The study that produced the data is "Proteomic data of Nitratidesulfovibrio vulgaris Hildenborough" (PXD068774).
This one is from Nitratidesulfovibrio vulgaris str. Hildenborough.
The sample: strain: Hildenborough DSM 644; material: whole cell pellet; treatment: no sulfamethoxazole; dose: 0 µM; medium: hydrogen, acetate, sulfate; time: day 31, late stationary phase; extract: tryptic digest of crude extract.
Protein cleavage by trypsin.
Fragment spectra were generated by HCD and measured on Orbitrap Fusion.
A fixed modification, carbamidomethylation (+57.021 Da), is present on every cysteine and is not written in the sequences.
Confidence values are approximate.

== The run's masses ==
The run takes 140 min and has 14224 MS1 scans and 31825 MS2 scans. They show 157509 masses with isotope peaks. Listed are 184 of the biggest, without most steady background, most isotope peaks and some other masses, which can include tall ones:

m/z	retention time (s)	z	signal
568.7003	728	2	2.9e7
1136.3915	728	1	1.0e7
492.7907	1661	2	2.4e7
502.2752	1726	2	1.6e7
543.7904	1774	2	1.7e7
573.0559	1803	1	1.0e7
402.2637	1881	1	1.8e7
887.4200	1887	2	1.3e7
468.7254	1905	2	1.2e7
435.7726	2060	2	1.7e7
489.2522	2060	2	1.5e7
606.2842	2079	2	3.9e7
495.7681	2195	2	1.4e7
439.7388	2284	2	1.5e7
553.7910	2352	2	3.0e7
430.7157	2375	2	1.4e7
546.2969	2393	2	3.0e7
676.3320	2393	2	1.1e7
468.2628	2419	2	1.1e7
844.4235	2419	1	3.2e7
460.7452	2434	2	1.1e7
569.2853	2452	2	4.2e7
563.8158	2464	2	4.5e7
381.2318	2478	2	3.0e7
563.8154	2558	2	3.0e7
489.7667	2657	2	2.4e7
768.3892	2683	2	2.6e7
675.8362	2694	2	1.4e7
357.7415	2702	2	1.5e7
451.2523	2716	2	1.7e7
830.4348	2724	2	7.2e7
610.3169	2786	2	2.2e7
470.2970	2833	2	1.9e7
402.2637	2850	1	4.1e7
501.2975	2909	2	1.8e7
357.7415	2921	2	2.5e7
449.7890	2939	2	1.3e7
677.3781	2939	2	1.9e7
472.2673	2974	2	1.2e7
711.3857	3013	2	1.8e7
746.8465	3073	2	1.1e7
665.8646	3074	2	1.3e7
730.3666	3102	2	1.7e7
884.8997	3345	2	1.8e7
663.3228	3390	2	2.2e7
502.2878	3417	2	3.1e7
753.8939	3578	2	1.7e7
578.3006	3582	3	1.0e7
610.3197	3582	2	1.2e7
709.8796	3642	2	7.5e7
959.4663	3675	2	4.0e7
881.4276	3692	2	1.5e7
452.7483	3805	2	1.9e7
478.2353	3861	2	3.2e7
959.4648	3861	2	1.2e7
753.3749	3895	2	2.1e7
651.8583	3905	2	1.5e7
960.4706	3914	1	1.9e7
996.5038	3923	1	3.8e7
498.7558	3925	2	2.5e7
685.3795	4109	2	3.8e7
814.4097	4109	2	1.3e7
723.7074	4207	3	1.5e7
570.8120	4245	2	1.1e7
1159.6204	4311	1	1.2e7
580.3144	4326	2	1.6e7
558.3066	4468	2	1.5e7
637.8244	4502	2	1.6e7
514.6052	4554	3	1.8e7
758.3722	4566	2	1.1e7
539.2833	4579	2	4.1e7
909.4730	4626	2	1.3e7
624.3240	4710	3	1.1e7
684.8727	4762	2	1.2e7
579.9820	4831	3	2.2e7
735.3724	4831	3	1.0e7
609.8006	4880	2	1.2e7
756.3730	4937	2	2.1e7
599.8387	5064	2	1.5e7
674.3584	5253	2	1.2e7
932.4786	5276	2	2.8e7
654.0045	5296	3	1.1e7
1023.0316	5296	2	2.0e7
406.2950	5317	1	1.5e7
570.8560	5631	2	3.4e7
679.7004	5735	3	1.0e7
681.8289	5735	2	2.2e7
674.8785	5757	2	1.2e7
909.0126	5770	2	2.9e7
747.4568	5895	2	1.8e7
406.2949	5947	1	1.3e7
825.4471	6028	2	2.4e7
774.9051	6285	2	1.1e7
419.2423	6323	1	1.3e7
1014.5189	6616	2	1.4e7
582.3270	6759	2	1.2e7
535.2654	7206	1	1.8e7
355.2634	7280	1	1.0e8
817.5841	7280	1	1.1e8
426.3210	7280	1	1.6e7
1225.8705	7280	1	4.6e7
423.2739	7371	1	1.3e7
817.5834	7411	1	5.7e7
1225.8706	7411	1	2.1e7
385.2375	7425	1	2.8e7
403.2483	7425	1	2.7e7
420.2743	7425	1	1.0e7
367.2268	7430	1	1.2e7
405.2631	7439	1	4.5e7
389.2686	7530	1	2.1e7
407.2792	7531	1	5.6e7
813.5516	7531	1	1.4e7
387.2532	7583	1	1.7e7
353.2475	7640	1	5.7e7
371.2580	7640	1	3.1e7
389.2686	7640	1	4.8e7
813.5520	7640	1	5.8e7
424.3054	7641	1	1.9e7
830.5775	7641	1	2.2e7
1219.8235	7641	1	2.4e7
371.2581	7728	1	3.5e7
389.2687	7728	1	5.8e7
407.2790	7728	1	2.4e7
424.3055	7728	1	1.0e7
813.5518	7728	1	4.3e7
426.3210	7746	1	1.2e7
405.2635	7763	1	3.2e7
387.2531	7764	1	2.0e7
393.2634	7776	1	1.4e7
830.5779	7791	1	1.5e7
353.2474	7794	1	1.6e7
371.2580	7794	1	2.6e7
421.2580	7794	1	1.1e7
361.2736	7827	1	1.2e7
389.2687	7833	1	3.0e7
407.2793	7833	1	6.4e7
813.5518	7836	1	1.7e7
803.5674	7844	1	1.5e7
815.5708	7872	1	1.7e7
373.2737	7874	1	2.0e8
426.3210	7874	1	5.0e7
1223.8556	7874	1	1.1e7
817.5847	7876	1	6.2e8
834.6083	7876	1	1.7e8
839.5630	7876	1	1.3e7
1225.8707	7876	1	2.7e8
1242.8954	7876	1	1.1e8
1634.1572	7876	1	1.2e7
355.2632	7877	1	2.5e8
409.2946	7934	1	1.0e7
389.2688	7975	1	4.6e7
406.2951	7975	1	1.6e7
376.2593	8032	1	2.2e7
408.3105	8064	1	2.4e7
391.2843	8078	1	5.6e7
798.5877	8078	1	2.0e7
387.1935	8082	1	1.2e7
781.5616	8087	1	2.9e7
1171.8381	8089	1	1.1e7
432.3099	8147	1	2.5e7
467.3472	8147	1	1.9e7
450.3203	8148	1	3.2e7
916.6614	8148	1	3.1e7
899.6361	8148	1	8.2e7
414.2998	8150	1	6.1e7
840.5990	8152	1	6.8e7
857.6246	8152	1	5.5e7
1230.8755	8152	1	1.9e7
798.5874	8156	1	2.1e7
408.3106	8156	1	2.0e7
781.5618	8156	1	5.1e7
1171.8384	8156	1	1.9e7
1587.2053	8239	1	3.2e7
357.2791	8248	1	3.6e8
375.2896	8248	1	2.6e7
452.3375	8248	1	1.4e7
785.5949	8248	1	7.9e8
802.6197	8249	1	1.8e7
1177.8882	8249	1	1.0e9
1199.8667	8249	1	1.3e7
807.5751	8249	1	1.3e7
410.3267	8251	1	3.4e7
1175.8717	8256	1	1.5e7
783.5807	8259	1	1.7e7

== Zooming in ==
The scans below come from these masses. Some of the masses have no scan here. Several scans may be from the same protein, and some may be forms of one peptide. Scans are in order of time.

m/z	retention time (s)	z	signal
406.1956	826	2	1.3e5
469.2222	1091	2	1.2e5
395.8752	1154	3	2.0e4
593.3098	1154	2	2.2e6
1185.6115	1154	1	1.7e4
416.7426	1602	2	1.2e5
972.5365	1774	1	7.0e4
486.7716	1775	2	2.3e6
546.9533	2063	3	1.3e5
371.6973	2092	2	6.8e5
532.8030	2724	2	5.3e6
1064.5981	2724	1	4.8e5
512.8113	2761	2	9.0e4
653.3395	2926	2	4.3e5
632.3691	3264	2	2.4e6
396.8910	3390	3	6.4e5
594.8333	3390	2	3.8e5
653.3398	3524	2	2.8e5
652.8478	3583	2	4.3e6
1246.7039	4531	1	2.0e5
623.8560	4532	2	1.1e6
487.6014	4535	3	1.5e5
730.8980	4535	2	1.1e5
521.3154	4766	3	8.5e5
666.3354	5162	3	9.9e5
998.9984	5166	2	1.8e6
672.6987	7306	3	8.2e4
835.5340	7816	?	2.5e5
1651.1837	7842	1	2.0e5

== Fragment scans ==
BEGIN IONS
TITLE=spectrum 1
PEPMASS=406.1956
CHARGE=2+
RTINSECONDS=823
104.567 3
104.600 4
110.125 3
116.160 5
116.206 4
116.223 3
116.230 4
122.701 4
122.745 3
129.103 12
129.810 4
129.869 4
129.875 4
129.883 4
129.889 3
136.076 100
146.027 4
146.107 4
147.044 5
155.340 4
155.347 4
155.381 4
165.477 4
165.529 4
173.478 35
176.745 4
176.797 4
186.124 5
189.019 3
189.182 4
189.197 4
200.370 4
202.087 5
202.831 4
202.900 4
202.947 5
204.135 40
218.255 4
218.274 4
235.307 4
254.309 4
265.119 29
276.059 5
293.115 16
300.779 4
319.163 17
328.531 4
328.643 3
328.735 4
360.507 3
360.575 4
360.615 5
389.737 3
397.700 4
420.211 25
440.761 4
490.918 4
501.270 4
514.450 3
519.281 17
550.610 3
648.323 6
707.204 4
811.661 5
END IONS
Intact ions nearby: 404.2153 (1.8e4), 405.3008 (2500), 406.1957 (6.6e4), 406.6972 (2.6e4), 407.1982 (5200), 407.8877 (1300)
Top candidate: YEVTDGK 99%
Assigned peaks:
- y1-18, 129.103
- Imm-Y, 136.076
- y2-18, 186.124
- y2, 204.135
- a2, 265.119
- b2, 293.115
- y3, 319.163
- y4, 420.211
- y5-18, 501.270
- y5, 519.281
- y6, 648.323

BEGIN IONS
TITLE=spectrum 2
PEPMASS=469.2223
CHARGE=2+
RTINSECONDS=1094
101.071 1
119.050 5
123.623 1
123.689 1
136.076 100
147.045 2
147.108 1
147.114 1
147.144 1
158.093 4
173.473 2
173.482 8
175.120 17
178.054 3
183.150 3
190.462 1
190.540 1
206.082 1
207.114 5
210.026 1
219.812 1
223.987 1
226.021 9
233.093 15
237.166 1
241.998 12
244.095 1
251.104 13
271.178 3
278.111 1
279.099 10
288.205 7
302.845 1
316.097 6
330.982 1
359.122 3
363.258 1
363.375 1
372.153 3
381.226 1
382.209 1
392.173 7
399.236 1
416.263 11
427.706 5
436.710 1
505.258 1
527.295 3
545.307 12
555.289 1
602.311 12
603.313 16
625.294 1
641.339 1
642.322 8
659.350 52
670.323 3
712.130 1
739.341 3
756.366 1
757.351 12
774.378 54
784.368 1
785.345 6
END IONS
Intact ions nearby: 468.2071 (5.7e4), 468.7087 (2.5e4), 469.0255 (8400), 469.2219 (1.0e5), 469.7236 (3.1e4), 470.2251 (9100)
Top candidate: YDNEQIR 99%
Assigned peaks:
- Imm-Q, 101.071
- Imm-Y, 136.076
- y1-17, 158.093
- y1, 175.120
- int(NE), 244.095
- a2, 251.104
- y2-17, 271.178
- b2, 279.099
- y2, 288.205
- int(DNE), 359.122
- int(NEQ), 372.153
- y3-17, 399.236
- y3, 416.263
- y4-18, 527.295
- y4, 545.307
- y5-18, 641.339
- y5-17, 642.322
- y5, 659.350
- y6-18, 756.366
- y6-17, 757.351
- y6, 774.378

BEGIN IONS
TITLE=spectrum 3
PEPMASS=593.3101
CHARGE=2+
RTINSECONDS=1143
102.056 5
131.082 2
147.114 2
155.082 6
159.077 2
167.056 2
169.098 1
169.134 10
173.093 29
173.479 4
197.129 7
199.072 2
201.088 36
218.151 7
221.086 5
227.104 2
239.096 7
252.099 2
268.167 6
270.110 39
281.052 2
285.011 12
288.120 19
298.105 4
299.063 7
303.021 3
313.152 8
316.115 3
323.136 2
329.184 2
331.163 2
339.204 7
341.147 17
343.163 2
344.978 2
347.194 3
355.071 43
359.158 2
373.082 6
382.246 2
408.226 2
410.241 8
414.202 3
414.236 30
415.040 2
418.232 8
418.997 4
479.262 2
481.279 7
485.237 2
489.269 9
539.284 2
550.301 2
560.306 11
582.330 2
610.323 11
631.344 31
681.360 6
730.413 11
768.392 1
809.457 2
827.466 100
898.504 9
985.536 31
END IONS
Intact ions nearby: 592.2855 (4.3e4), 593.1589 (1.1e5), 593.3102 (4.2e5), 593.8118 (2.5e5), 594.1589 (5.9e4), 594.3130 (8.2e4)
Top candidate: AESAPVAAAAEAK 99%
Assigned peaks:
- Imm-E, 102.056
- int(SA-28), 131.082
- y1, 147.114
- int(SA), 159.077
- int(AP), 169.098
- int(PV-28), 169.134
- a2, 173.093
- int(PV), 197.129
- b2, 201.088
- y2, 218.151
- int(APV), 268.167
- b3-18, 270.110
- b3, 288.120
- y3-18, 329.184
- a4, 331.163
- int(APVA), 339.204
- b4-18, 341.147
- int(AAAE), 343.163
- y3, 347.194
- b4, 359.158
- int(PVAAA), 410.241
- y9^2, 414.236
- y4, 418.232
- int(PVAAAA), 481.279
- y5, 489.269
- y6, 560.306
- y7, 631.344
- y8, 730.413
- b9, 768.392
- y9-18, 809.457
- y9, 827.466
- y10, 898.504
- y11, 985.536

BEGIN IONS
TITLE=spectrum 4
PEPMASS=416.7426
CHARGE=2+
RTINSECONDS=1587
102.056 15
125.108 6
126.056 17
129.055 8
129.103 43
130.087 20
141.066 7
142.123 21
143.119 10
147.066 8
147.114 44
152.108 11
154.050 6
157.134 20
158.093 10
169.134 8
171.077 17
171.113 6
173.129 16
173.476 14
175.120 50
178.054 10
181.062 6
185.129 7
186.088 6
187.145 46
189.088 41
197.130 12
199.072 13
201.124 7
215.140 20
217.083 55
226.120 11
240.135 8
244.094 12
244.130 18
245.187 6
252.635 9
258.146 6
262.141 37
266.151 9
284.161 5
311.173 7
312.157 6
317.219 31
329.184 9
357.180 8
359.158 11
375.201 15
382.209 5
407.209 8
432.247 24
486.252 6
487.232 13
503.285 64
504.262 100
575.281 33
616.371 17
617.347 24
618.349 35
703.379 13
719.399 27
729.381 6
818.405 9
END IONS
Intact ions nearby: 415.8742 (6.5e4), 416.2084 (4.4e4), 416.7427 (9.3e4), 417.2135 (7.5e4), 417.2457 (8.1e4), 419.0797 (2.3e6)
Top candidate: LTISGVDK 65%
Assigned peaks:
- y1-18, 129.103
- y1-17, 130.087
- y1, 147.114
- a2, 187.145
- b2-18, 197.130
- b2, 215.140
- int(ISG-18), 240.135
- y2-18, 244.130
- int(ISG), 258.146
- y2, 262.141
- int(SGVD), 359.158
- y6, 618.349
- y7, 719.399

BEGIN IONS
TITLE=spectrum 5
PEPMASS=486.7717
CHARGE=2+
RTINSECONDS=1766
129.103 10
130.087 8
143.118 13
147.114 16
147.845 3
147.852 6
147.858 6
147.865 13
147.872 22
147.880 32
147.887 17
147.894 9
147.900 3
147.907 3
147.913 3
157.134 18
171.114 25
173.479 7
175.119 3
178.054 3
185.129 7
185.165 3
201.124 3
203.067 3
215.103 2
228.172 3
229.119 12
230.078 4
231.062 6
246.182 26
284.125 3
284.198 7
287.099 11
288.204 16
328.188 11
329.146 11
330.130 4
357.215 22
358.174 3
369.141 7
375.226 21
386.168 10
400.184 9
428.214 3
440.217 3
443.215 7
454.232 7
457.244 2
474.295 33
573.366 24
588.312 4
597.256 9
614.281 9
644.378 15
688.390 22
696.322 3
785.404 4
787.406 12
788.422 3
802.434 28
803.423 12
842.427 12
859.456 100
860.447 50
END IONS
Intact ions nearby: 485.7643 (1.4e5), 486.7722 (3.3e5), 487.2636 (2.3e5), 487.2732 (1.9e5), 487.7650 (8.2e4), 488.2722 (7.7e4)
Top candidate: IGNDVVEVK 99%
Assigned peaks:
- y1-18, 129.103
- y1-17, 130.087
- a2, 143.118
- y1, 147.114
- b2, 171.114
- int(VE-28), 201.124
- int(DV), 215.103
- y2-18, 228.172
- int(VE), 229.119
- int(ND), 230.078
- y2, 246.182
- int(GND), 287.099
- int(VVE), 328.188
- int(NDV), 329.146
- y3-18, 357.215
- y3, 375.226
- int(GNDV), 386.168
- b4, 400.184
- int(NDVV), 428.214
- int(DVVE), 443.215
- y4, 474.295
- y5, 573.366
- y6, 688.390
- y7-17, 785.404
- y7, 802.434
- y8-17, 842.427
- y8, 859.456

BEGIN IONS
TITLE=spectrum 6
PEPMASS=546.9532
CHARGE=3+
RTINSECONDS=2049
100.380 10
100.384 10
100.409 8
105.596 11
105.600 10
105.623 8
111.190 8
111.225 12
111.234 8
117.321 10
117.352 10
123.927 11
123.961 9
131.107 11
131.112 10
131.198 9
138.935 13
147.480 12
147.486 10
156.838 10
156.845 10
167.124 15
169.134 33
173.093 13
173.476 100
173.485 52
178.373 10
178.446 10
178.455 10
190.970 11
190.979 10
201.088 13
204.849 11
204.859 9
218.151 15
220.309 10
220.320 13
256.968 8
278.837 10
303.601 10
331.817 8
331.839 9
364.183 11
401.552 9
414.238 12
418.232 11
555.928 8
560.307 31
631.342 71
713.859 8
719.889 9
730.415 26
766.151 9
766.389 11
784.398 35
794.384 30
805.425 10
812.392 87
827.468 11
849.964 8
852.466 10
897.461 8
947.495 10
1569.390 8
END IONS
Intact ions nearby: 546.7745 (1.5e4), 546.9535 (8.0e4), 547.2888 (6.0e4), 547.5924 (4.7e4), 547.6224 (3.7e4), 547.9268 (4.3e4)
Against scan 3, the neutral mass is about 453.23 Da heavier. Shared peaks include scan 3's y2, y4, y6, y7, y8, y9 and y9^2. Moved by the same mass: scan 3's b4 to 812.392 (b8 here).
Top candidate: EAPRAESAPVAAAAEAK 90%
Assigned peaks:
- a2, 173.093
- b2, 201.088
- y2, 218.151
- y9^2, 414.238
- y4, 418.232
- y6, 560.307
- y7, 631.342
- y15^2, 719.889
- y8, 730.415
- a8, 784.398
- b8-18, 794.384
- b8, 812.392
- y9, 827.468

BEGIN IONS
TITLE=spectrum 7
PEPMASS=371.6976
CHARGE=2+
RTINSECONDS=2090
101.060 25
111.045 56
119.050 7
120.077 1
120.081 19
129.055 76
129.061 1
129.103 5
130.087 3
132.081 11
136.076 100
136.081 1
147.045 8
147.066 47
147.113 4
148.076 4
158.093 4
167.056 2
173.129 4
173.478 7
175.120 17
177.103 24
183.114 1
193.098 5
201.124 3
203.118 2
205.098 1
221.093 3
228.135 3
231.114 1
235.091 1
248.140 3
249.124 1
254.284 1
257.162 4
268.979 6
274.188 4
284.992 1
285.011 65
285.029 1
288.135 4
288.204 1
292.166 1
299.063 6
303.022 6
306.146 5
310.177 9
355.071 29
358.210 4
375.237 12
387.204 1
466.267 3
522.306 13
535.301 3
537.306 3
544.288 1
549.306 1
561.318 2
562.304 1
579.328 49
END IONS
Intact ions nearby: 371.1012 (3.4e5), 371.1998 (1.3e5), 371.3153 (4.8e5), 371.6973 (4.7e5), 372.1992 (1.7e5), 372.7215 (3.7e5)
Top candidate: no confident match

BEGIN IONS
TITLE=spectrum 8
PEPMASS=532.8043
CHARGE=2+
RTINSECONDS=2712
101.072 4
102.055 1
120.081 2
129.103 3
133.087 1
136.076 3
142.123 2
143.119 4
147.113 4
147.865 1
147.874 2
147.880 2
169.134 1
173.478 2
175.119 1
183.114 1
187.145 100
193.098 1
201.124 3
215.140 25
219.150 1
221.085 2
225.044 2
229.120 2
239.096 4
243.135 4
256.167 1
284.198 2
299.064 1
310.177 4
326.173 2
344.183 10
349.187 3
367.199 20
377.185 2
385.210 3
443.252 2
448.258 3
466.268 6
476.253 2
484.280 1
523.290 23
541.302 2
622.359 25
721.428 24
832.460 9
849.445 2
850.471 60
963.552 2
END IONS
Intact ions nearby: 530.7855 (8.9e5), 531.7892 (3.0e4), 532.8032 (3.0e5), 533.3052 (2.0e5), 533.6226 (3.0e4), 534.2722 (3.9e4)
Top candidate: TLEVVGVGYK 99%
Assigned peaks:
- Imm-E, 102.055
- y1-18, 129.103
- Imm-Y, 136.076
- y1, 147.113
- a2, 187.145
- int(EV-28), 201.124
- b2, 215.140
- int(EV), 229.120
- int(LE), 243.135
- int(VVG), 256.167
- y2, 310.177
- b3-18, 326.173
- b3, 344.183
- y3-18, 349.187
- y3, 367.199
- int(GVGY), 377.185
- int(EVVG), 385.210
- b4, 443.252
- y4-18, 448.258
- y4, 466.268
- y5, 523.290
- y6, 622.359
- y7, 721.428
- y8-18, 832.460
- y8, 850.471
- y9, 963.552

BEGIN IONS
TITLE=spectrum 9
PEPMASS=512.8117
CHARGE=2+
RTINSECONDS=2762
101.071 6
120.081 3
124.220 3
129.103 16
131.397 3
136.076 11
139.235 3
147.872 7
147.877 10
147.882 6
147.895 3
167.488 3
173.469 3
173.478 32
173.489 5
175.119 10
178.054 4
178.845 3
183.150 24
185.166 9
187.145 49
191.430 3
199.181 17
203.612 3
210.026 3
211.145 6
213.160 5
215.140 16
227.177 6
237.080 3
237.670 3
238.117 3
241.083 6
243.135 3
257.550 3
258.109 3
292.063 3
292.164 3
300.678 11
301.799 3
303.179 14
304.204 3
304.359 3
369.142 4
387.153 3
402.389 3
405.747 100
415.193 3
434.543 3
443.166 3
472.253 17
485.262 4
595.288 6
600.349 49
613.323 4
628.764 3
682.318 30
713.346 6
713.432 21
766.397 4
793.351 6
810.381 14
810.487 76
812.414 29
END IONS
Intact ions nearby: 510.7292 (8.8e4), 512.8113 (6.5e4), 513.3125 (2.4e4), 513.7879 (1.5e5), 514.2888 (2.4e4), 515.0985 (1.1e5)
Top candidate: TLPLKEAPR 99%
Assigned peaks:
- y1, 175.119
- int(LP-28), 183.150
- a2, 187.145
- int(LP), 211.145
- b2, 215.140
- y5-17^2, 292.164
- y5^2, 300.678
- y7^2, 405.747
- y4, 472.253
- y5, 600.349
- y6, 713.432
- y7, 810.487

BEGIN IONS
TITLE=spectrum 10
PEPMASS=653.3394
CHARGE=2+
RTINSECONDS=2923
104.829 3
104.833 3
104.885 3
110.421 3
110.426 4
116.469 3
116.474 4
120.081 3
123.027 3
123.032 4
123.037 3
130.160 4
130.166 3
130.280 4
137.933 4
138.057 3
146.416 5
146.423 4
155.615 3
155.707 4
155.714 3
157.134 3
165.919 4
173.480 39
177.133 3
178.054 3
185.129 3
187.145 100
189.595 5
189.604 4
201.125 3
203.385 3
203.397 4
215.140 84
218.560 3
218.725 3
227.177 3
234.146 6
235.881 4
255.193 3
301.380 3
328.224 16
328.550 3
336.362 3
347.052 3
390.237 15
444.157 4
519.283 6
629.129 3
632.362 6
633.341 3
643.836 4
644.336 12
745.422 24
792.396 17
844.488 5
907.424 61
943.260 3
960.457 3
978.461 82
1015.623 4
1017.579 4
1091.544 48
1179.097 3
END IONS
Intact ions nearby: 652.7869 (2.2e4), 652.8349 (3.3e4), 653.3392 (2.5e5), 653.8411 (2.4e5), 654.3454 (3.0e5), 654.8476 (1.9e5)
Top candidate: TLLAN(+0.98)CIEGVSK 99%
Assigned peaks:
- int(LA-28), 157.134
- int(LA), 185.129
- a2, 187.145
- b2, 215.140
- int(LL), 227.177
- y2, 234.146
- b3, 328.224
- y4, 390.237
- y5, 519.283
- y6, 632.362
- precursor-18^2, 644.336
- y7, 792.396
- y8, 907.424
- y9-18, 960.457
- y9, 978.461
- y10, 1091.544

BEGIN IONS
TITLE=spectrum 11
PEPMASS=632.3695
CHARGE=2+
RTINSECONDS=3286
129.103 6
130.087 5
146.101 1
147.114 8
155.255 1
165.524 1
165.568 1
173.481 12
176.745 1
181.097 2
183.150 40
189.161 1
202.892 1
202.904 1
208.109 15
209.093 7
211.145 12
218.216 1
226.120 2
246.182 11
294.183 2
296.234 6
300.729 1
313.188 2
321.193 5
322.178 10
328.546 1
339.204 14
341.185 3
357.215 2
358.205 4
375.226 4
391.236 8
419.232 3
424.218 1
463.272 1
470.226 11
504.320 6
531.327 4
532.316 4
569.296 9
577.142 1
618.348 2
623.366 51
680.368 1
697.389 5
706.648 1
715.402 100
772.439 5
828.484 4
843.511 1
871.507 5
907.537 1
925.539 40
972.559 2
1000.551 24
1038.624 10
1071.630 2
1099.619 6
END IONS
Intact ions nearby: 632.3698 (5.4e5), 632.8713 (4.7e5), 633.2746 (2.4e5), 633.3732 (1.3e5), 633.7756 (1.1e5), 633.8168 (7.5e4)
Top candidate: QPIPIPSGVEVK 99%
Assigned peaks:
- y1-18, 129.103
- y1-17, 130.087
- y1, 147.114
- int(PI-28), 183.150
- b2-18, 208.109
- b2-17, 209.093
- int(PI), 211.145
- b2, 226.120
- y2, 246.182
- b3-18, 321.193
- b3-17, 322.178
- b3, 339.204
- int(PSGV), 341.185
- y3-18, 357.215
- y7^2, 358.205
- y3, 375.226
- b4-17, 419.232
- y9^2, 463.272
- int(PSGVE), 470.226
- b5-18, 531.327
- b5-17, 532.316
- int(PSGVEV), 569.296
- y6, 618.348
- precursor-18^2, 623.366
- y7-18, 697.389
- y7, 715.402
- b8-18, 772.439
- y8, 828.484
- b9-18, 871.507
- y9-18, 907.537
- y9, 925.539
- b10-18, 1000.551
- y10, 1038.624
- b11-18, 1099.619

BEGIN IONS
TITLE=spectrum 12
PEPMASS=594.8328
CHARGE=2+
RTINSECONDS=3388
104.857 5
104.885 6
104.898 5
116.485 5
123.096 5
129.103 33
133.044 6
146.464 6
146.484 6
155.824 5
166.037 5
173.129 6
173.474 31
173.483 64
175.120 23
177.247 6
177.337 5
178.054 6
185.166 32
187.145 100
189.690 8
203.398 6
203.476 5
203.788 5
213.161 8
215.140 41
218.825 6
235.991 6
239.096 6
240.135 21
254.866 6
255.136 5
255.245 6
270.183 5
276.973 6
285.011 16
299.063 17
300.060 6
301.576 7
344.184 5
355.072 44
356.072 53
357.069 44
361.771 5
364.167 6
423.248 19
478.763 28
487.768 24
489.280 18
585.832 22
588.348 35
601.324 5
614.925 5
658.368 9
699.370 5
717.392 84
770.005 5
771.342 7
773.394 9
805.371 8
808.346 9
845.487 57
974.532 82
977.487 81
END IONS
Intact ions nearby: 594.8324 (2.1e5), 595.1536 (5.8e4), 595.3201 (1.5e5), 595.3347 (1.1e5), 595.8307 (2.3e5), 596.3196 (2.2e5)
Top candidate: TLEKEVNSLR 99%
Assigned peaks:
- y1, 175.120
- a2, 187.145
- b2, 215.140
- b3, 344.184
- y7^2, 423.248
- y8-18^2, 478.763
- y8^2, 487.768
- y4, 489.280
- precursor-18^2, 585.832
- y5, 588.348
- b5, 601.324
- y6, 717.392
- y7, 845.487
- y8, 974.532
Probable co-eluting peptide: VIGFDIQQNR [z=2] - b2 213.161, b3 270.183, y5 658.368, y6 773.394, y8 977.487

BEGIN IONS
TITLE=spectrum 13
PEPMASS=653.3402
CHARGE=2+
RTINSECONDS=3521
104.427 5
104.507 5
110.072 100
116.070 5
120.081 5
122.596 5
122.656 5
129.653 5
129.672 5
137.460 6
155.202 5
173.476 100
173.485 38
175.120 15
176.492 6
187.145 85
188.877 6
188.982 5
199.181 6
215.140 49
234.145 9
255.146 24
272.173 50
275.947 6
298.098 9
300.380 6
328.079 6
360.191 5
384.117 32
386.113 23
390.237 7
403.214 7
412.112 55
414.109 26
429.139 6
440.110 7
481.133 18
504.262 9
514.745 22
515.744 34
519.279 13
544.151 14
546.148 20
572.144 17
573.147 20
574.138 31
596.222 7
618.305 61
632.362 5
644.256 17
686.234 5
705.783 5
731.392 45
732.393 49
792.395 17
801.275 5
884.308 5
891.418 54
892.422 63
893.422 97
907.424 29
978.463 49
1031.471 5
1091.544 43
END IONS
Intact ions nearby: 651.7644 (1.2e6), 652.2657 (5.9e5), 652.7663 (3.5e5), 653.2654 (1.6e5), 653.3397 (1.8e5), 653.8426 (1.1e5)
The same precursor as scan 10, but 10 min later. Recurring here: scan 10's y2, y4, y5, y6, y7, y8, y9 and y10.
Top candidate: TLLAN(+0.98)CIEGVSK 99%
Assigned peaks:
- a2, 187.145
- b2, 215.140
- y2, 234.145
- y4, 390.237
- y5, 519.279
- y6, 632.362
- y7, 792.395
- y8, 907.424
- y9, 978.463
- y10, 1091.544

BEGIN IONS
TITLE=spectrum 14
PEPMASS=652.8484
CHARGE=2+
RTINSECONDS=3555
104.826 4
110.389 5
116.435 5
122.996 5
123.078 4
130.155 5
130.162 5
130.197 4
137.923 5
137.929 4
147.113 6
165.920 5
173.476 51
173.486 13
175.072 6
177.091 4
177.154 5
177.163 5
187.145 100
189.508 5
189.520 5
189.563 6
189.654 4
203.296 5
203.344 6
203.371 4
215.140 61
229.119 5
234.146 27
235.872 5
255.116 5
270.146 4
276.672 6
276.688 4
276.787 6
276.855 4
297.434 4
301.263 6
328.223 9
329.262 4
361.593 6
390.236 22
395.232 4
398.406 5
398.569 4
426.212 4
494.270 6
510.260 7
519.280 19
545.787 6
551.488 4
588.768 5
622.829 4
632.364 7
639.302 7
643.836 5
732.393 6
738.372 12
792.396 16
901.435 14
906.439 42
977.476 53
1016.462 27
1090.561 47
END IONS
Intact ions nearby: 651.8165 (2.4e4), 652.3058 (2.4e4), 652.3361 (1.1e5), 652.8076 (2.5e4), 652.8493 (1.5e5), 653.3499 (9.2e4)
Against scan 10, this peptide measures about 0.98 Da lighter. The peaks in common include scan 10's b2, b3, y2, y4, y5, y6 and y7. Shifted by that mass: that scan's y8 to 906.439, y9 to 977.476, y10 to 1090.561.
Top candidate: TLLANCIEGVSK 99%
Assigned peaks:
- y1, 147.113
- a2, 187.145
- b2, 215.140
- y2, 234.146
- b3, 328.223
- y4, 390.236
- y5, 519.280
- y10^2, 545.787
- y6, 632.364
- y7, 792.396
- y8, 906.439
- y9, 977.476
- y10, 1090.561

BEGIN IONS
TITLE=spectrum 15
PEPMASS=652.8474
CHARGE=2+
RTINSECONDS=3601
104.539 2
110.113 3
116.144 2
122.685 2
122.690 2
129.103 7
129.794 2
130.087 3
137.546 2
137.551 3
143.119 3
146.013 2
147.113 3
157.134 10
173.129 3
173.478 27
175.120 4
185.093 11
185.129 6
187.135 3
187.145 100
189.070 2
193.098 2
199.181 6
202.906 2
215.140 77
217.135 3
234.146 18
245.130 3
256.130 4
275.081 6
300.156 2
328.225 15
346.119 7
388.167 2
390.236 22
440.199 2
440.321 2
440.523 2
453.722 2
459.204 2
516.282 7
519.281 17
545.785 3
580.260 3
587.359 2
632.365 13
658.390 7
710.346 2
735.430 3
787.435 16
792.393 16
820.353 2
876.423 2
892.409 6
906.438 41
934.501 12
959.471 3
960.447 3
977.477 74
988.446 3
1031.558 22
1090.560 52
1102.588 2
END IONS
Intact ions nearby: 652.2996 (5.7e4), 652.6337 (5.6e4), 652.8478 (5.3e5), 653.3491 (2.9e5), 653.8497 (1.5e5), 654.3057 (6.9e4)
Same precursor as scan 14. Shared peaks include that scan's y4, y5, y6, y7, y8, y9, y10 and y10^2.
Top candidate: TLLANCIEGVSK 99%
Assigned peaks:
- y1-18, 129.103
- y1-17, 130.087
- y1, 147.113
- int(LA-28), 157.134
- int(LA), 185.129
- a2, 187.145
- b2, 215.140
- y2, 234.146
- int(NC), 275.081
- int(IEG), 300.156
- b3, 328.225
- int(ANC), 346.119
- int(NCI), 388.167
- y4, 390.236
- y8^2, 453.722
- int(LANC), 459.204
- y5, 519.281
- y10^2, 545.785
- y6, 632.365
- y7, 792.393
- y8, 906.438
- y9-18, 959.471
- y9-17, 960.447
- y9, 977.477
- y10, 1090.560

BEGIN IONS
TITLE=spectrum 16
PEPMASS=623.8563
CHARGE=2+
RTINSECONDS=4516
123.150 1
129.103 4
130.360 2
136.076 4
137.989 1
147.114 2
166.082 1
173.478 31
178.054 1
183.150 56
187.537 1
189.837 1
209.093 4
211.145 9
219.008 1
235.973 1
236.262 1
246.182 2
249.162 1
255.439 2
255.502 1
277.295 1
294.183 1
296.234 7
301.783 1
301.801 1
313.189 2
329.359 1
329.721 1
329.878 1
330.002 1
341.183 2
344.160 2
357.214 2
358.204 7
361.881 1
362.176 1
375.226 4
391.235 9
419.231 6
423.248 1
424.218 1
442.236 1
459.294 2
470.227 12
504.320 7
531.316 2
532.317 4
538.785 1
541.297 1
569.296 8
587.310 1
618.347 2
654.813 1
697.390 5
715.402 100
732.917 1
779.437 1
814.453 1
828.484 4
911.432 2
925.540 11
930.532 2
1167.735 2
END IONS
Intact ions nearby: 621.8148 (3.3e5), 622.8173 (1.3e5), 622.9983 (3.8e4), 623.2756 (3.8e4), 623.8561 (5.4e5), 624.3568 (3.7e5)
Compared with scan 11, the neutral mass is about 17.03 Da lighter. The peaks in common include that scan's y1, y2, y3, y6, y7, y7^2, y8 and y9. Moved by the same mass: that scan's b2 to 209.093.
Top candidate: (-17.03)-QPIPIPSGVEVK 99%
Assigned peaks:
- y1-18, 129.103
- y1, 147.114
- int(PI-28), 183.150
- b2, 209.093
- int(PI), 211.145
- y2, 246.182
- a3, 294.183
- int(PSGV), 341.183
- y3-18, 357.214
- y7^2, 358.204
- y3, 375.226
- a4, 391.235
- b4, 419.231
- int(PSGVE), 470.227
- a5, 504.320
- y5, 531.316
- b5, 532.317
- int(PSGVEV), 569.296
- y6, 618.347
- y7-18, 697.390
- y7, 715.402
- y8, 828.484
- y9, 925.540

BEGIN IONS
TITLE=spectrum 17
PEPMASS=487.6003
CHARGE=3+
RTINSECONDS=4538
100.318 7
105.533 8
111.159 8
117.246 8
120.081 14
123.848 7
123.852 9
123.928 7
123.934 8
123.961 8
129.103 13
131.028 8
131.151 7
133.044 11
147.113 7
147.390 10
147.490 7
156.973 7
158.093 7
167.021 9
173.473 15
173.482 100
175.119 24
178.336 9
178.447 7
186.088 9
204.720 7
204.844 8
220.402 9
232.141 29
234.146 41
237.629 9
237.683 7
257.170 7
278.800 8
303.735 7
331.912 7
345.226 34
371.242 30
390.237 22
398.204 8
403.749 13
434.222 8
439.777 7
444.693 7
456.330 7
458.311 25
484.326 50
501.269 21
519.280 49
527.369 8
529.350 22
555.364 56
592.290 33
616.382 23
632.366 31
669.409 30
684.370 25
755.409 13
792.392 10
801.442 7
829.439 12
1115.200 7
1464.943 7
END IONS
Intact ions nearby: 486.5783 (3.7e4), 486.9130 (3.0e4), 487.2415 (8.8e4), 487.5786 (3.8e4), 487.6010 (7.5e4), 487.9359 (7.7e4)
Compared with scan 14, this peptide measures about 156.10 Da heavier. The peaks in common include that scan's y1, y2, y4, y5, y6 and y7. Moved by the same mass: scan 14's b2 to 371.242 (b3 here), b3 to 484.326 (b4 here).
Top candidate: RTLLANCIEGVSK 99%
Assigned peaks:
- y1-18, 129.103
- Imm-C(cam), 133.044
- y1, 147.113
- y2, 234.146
- b3, 371.242
- y4, 390.237
- a4, 456.330
- b4, 484.326
- y5-18, 501.269
- y5, 519.280
- a5, 527.369
- b5, 555.364
- y6, 632.366
- b6, 669.409
- y7, 792.392
- a7, 801.442
- b7, 829.439

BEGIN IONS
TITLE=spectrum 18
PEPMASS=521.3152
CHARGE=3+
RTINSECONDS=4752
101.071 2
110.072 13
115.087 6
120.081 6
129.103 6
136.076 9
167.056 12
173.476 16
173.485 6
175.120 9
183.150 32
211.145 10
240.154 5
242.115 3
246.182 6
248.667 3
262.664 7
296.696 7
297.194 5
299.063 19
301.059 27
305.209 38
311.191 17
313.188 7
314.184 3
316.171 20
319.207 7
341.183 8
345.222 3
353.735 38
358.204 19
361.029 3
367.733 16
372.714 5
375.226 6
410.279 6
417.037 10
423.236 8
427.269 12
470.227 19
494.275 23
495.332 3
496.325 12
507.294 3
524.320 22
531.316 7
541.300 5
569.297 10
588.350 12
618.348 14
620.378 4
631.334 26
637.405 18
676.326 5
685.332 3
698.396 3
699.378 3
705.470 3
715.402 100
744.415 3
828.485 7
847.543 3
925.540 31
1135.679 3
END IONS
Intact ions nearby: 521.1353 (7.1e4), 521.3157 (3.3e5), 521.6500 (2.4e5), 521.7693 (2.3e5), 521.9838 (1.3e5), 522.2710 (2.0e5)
Relative to scan 11, this peptide measures about 298.20 Da heavier. Shared peaks include scan 11's y2, y3, y6, y7, y7^2, y8 and y9. Moved by the same mass: that scan's b2 to 524.320 (b5 here), b3 to 637.405 (b6 here).
Top candidate: IGKQPIPIPSGVEVK 99%
Assigned peaks:
- Imm-Q, 101.071
- y1-18, 129.103
- int(PSG), 242.115
- y2, 246.182
- b5^2, 262.664
- int(GKQ), 314.184
- b6^2, 319.207
- int(PSGV), 341.183
- y7^2, 358.204
- b7^2, 367.733
- y3, 375.226
- b4, 427.269
- int(PSGVE), 470.227
- a5, 496.325
- b5-17, 507.294
- b5, 524.320
- y5, 531.316
- int(PSGVEV), 569.297
- y6, 618.348
- b6-17, 620.378
- b6, 637.405
- y7, 715.402
- y8, 828.485
- b8, 847.543
- y9, 925.540
- y11, 1135.679

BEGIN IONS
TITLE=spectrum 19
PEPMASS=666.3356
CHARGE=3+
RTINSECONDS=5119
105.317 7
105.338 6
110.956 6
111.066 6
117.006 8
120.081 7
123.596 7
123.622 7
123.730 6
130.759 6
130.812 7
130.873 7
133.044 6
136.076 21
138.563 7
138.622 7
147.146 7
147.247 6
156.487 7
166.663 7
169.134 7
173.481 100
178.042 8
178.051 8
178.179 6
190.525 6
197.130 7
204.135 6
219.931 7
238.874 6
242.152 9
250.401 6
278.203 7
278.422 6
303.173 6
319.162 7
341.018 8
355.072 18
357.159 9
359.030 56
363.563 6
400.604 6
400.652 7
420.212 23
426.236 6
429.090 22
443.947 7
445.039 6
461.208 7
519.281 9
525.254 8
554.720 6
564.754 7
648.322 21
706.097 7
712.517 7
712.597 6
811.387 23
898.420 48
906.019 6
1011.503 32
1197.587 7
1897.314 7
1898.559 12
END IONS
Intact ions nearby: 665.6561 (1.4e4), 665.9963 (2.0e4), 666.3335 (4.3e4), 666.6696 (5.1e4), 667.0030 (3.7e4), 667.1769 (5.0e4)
Compared with scan 1, the neutral mass is about 1185.61 Da heavier. The peaks in common include that scan's y2, y3, y4, y5 and y6.
Top candidate: GALTTPVCSVLSYEVTDGK 99%
Assigned peaks:
- Imm-C(cam), 133.044
- Imm-Y, 136.076
- y2, 204.135
- b3, 242.152
- y3, 319.162
- int(PVC), 357.159
- y4, 420.212
- b5-18, 426.236
- y5, 519.281
- y6, 648.322
- y7, 811.387
- y8, 898.420
- y9, 1011.503

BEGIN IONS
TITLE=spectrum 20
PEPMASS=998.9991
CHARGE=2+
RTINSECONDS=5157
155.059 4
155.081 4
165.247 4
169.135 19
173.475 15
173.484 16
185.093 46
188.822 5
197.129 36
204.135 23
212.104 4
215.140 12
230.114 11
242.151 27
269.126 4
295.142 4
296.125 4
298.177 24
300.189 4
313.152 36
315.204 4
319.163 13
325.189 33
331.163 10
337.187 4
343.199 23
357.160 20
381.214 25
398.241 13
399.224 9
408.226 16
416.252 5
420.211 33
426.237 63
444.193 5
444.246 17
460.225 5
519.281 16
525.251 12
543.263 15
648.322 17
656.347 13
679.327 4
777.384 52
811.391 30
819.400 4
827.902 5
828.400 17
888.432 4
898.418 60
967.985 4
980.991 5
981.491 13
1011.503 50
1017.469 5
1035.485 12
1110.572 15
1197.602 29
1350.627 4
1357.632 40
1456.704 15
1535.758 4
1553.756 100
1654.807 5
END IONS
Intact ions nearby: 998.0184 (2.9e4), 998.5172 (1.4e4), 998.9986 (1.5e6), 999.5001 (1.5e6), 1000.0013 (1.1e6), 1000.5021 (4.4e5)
The same neutral mass as scan 19, in a different charge state. The peaks in common include scan 19's y2, y3, y4, y5, y6, y7, y8 and y9.
Top candidate: GALTTPVCSVLSYEVTDGK 99%
Assigned peaks:
- int(PV-28), 169.135
- int(PV), 197.129
- y2, 204.135
- int(LT), 215.140
- b3, 242.151
- int(TPV), 298.177
- a4, 315.204
- y3, 319.163
- b4-18, 325.189
- b4, 343.199
- int(PVC), 357.160
- int(TTPV), 399.224
- a5, 416.252
- y4, 420.211
- b5-18, 426.237
- int(PVCS), 444.193
- b5, 444.246
- int(CSVL), 460.225
- y5, 519.281
- int(PVCSV), 543.263
- y6, 648.322
- int(PVCSVL), 656.347
- y12^2, 679.327
- y14^2, 777.384
- y7, 811.391
- y15-17^2, 819.400
- y15^2, 827.902
- y8, 898.418
- y9, 1011.503
- y10, 1110.572
- y11, 1197.602
- y12, 1357.632
- y13, 1456.704
- y14-18, 1535.758
- y14, 1553.756
- y15, 1654.807

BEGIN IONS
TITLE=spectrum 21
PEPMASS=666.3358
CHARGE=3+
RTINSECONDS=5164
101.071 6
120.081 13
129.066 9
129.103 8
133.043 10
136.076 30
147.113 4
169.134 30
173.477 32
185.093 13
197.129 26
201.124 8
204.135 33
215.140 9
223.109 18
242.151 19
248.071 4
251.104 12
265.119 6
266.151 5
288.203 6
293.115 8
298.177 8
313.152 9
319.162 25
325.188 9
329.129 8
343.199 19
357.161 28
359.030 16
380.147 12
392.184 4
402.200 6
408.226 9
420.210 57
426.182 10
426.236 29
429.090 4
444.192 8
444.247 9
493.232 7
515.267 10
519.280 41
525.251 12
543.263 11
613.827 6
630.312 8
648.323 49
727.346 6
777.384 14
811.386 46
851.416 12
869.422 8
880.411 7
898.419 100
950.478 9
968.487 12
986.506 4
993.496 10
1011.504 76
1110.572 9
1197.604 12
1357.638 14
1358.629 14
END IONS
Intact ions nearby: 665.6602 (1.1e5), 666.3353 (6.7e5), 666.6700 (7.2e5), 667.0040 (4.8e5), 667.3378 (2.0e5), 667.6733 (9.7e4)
Same precursor as scan 19. The peaks in common include that scan's y2, y3, y4, y5, y6, y7, y8 and y9.
Top candidate: GALTTPVCSVLSYEVTDGK 99%
Assigned peaks:
- a2, 101.071
- b2, 129.066
- y1-18, 129.103
- Imm-C(cam), 133.043
- Imm-Y, 136.076
- y1, 147.113
- int(PV-28), 169.134
- int(PV), 197.129
- int(LS), 201.124
- y2, 204.135
- int(LT), 215.140
- int(SY-28), 223.109
- b3, 242.151
- int(CS), 248.071
- int(SY), 251.104
- int(YE-28), 265.119
- int(YE), 293.115
- int(TPV), 298.177
- y3, 319.162
- b4-18, 325.188
- b4, 343.199
- int(PVC), 357.161
- int(SYE), 380.147
- int(YEV), 392.184
- y4-18, 402.200
- y4, 420.210
- b5-18, 426.236
- int(PVCS), 444.192
- b5, 444.247
- int(LSYE), 493.232
- y5, 519.280
- int(PVCSV), 543.263
- y6-18, 630.312
- y6, 648.323
- y14^2, 777.384
- y7, 811.386
- b9-18, 869.422
- y8-18, 880.411
- y8, 898.419
- b10-18, 968.487
- b10, 986.506
- y9-18, 993.496
- y9, 1011.504
- y10, 1110.572
- y11, 1197.604
- y12, 1357.638

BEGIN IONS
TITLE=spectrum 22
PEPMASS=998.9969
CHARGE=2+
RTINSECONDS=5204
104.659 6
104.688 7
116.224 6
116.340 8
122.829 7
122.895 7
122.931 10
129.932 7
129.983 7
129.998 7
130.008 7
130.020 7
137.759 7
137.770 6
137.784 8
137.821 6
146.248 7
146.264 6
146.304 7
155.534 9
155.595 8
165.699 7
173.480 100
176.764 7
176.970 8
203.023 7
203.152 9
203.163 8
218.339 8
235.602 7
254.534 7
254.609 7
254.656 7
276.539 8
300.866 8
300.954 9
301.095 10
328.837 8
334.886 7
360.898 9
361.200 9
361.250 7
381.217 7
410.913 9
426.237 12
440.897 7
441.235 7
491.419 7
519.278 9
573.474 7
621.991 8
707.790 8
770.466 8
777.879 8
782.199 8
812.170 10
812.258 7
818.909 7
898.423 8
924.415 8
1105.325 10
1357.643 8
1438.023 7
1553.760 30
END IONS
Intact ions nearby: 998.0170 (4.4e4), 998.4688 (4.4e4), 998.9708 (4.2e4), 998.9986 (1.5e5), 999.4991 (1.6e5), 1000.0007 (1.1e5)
Same precursor as scan 20. Shared peaks include that scan's y5, y8, y12 and y14.
Top candidate: GALTTPVCSVLSYEVTDGK 60%
Assigned peaks:
- b5-18, 426.237
- y5, 519.278
- y15-18^2, 818.909
- y8, 898.423
- y12, 1357.643
- y14, 1553.760

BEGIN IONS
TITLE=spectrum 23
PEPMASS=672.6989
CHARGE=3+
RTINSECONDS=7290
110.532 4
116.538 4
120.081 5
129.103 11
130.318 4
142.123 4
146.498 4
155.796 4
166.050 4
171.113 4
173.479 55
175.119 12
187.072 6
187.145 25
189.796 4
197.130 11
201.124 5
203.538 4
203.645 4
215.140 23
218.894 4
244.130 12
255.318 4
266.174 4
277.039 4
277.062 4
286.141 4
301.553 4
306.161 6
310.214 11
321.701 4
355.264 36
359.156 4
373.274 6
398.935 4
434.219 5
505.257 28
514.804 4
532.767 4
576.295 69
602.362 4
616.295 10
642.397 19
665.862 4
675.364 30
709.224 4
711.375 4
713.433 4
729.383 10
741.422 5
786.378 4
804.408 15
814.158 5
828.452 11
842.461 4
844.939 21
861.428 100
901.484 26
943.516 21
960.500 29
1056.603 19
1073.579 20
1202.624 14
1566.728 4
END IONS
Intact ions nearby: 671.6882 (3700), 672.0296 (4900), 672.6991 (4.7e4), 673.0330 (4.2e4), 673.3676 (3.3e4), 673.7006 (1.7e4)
Top candidate: LTISGVDKELVGEVAAQMR 99%
Assigned peaks:
- int(VA), 171.113
- y1, 175.119
- int(GE), 187.072
- a2, 187.145
- b2-18, 197.130
- int(IS), 201.124
- b2, 215.140
- int(DK), 244.130
- int(VGE), 286.141
- y2, 306.161
- b3-18, 310.214
- int(SGVD), 359.156
- y3, 434.219
- y4, 505.257
- y5, 576.295
- y12^2, 665.862
- y6, 675.364
- y7, 804.408
- y16^2, 844.939
- y8, 861.428
- y17^2, 901.484
- b9, 943.516
- y9, 960.500
- b10, 1056.603
- y10, 1073.579
- y11, 1202.624

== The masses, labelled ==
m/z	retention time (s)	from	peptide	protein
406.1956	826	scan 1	YEVTDGK	rplF
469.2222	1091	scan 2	YDNEQIR	rplF
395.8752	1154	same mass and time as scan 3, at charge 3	AESAPVAAAAEAK	Lipopolysaccharide assembly protein A domain-containing protein (Q72BI5)
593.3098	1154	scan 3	AESAPVAAAAEAK	Lipopolysaccharide assembly protein A domain-containing protein (Q72BI5)
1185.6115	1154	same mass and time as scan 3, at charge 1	AESAPVAAAAEAK	Lipopolysaccharide assembly protein A domain-containing protein (Q72BI5)
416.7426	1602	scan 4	LTISGVDK (uncertain)	rplF, if the peptide is right
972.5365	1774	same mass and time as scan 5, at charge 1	IGNDVVEVK	rplF
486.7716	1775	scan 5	IGNDVVEVK	rplF
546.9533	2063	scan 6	EAPRAESAPVAAAAEAK	Lipopolysaccharide assembly protein A domain-containing protein (Q72BI5)
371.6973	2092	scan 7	unassigned	-
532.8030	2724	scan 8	TLEVVGVGYK	rplF
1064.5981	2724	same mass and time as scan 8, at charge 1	TLEVVGVGYK	rplF
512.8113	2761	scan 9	TLPLKEAPR	Lipopolysaccharide assembly protein A domain-containing protein (Q72BI5)
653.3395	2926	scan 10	TLLAN(+0.98)CIEGVSK	rplF
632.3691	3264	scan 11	QPIPIPSGVEVK	rplF
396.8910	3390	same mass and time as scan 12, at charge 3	TLEKEVNSLR	Lipopolysaccharide assembly protein A domain-containing protein (Q72BI5)
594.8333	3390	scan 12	TLEKEVNSLR	Lipopolysaccharide assembly protein A domain-containing protein (Q72BI5)
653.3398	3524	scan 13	TLLAN(+0.98)CIEGVSK	rplF
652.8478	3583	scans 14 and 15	TLLANCIEGVSK	rplF
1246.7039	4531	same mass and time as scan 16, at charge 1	(-17.03)-QPIPIPSGVEVK	rplF
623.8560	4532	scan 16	(-17.03)-QPIPIPSGVEVK	rplF
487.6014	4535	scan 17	RTLLANCIEGVSK	rplF
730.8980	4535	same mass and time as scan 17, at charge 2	RTLLANCIEGVSK	rplF
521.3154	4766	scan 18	IGKQPIPIPSGVEVK	rplF
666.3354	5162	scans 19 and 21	GALTTPVCSVLSYEVTDGK	rplF
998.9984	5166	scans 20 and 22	GALTTPVCSVLSYEVTDGK	rplF
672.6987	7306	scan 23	LTISGVDKELVGEVAAQMR	rplF
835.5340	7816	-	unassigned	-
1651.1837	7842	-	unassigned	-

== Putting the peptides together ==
- Scans 1, 2, 5, 8, 10, 11, 13, 14, 15, 16, 17, 18, 19, 20, 21 and 23: 10 peptides of Large ribosomal subunit protein uL6 (rplF, Q72CG5). These scans cover residues 4-27, 31-49, 69-81, 86-95, 130-148 and 163-169 of its 179 residues. Scans 4 and 22 may belong here too.
- Scans 3, 6, 9 and 12: 4 peptides of Lipopolysaccharide assembly protein A domain-containing protein (DVU_1651, Q72BI5). These scans cover residues 89-120 of its 123 residues.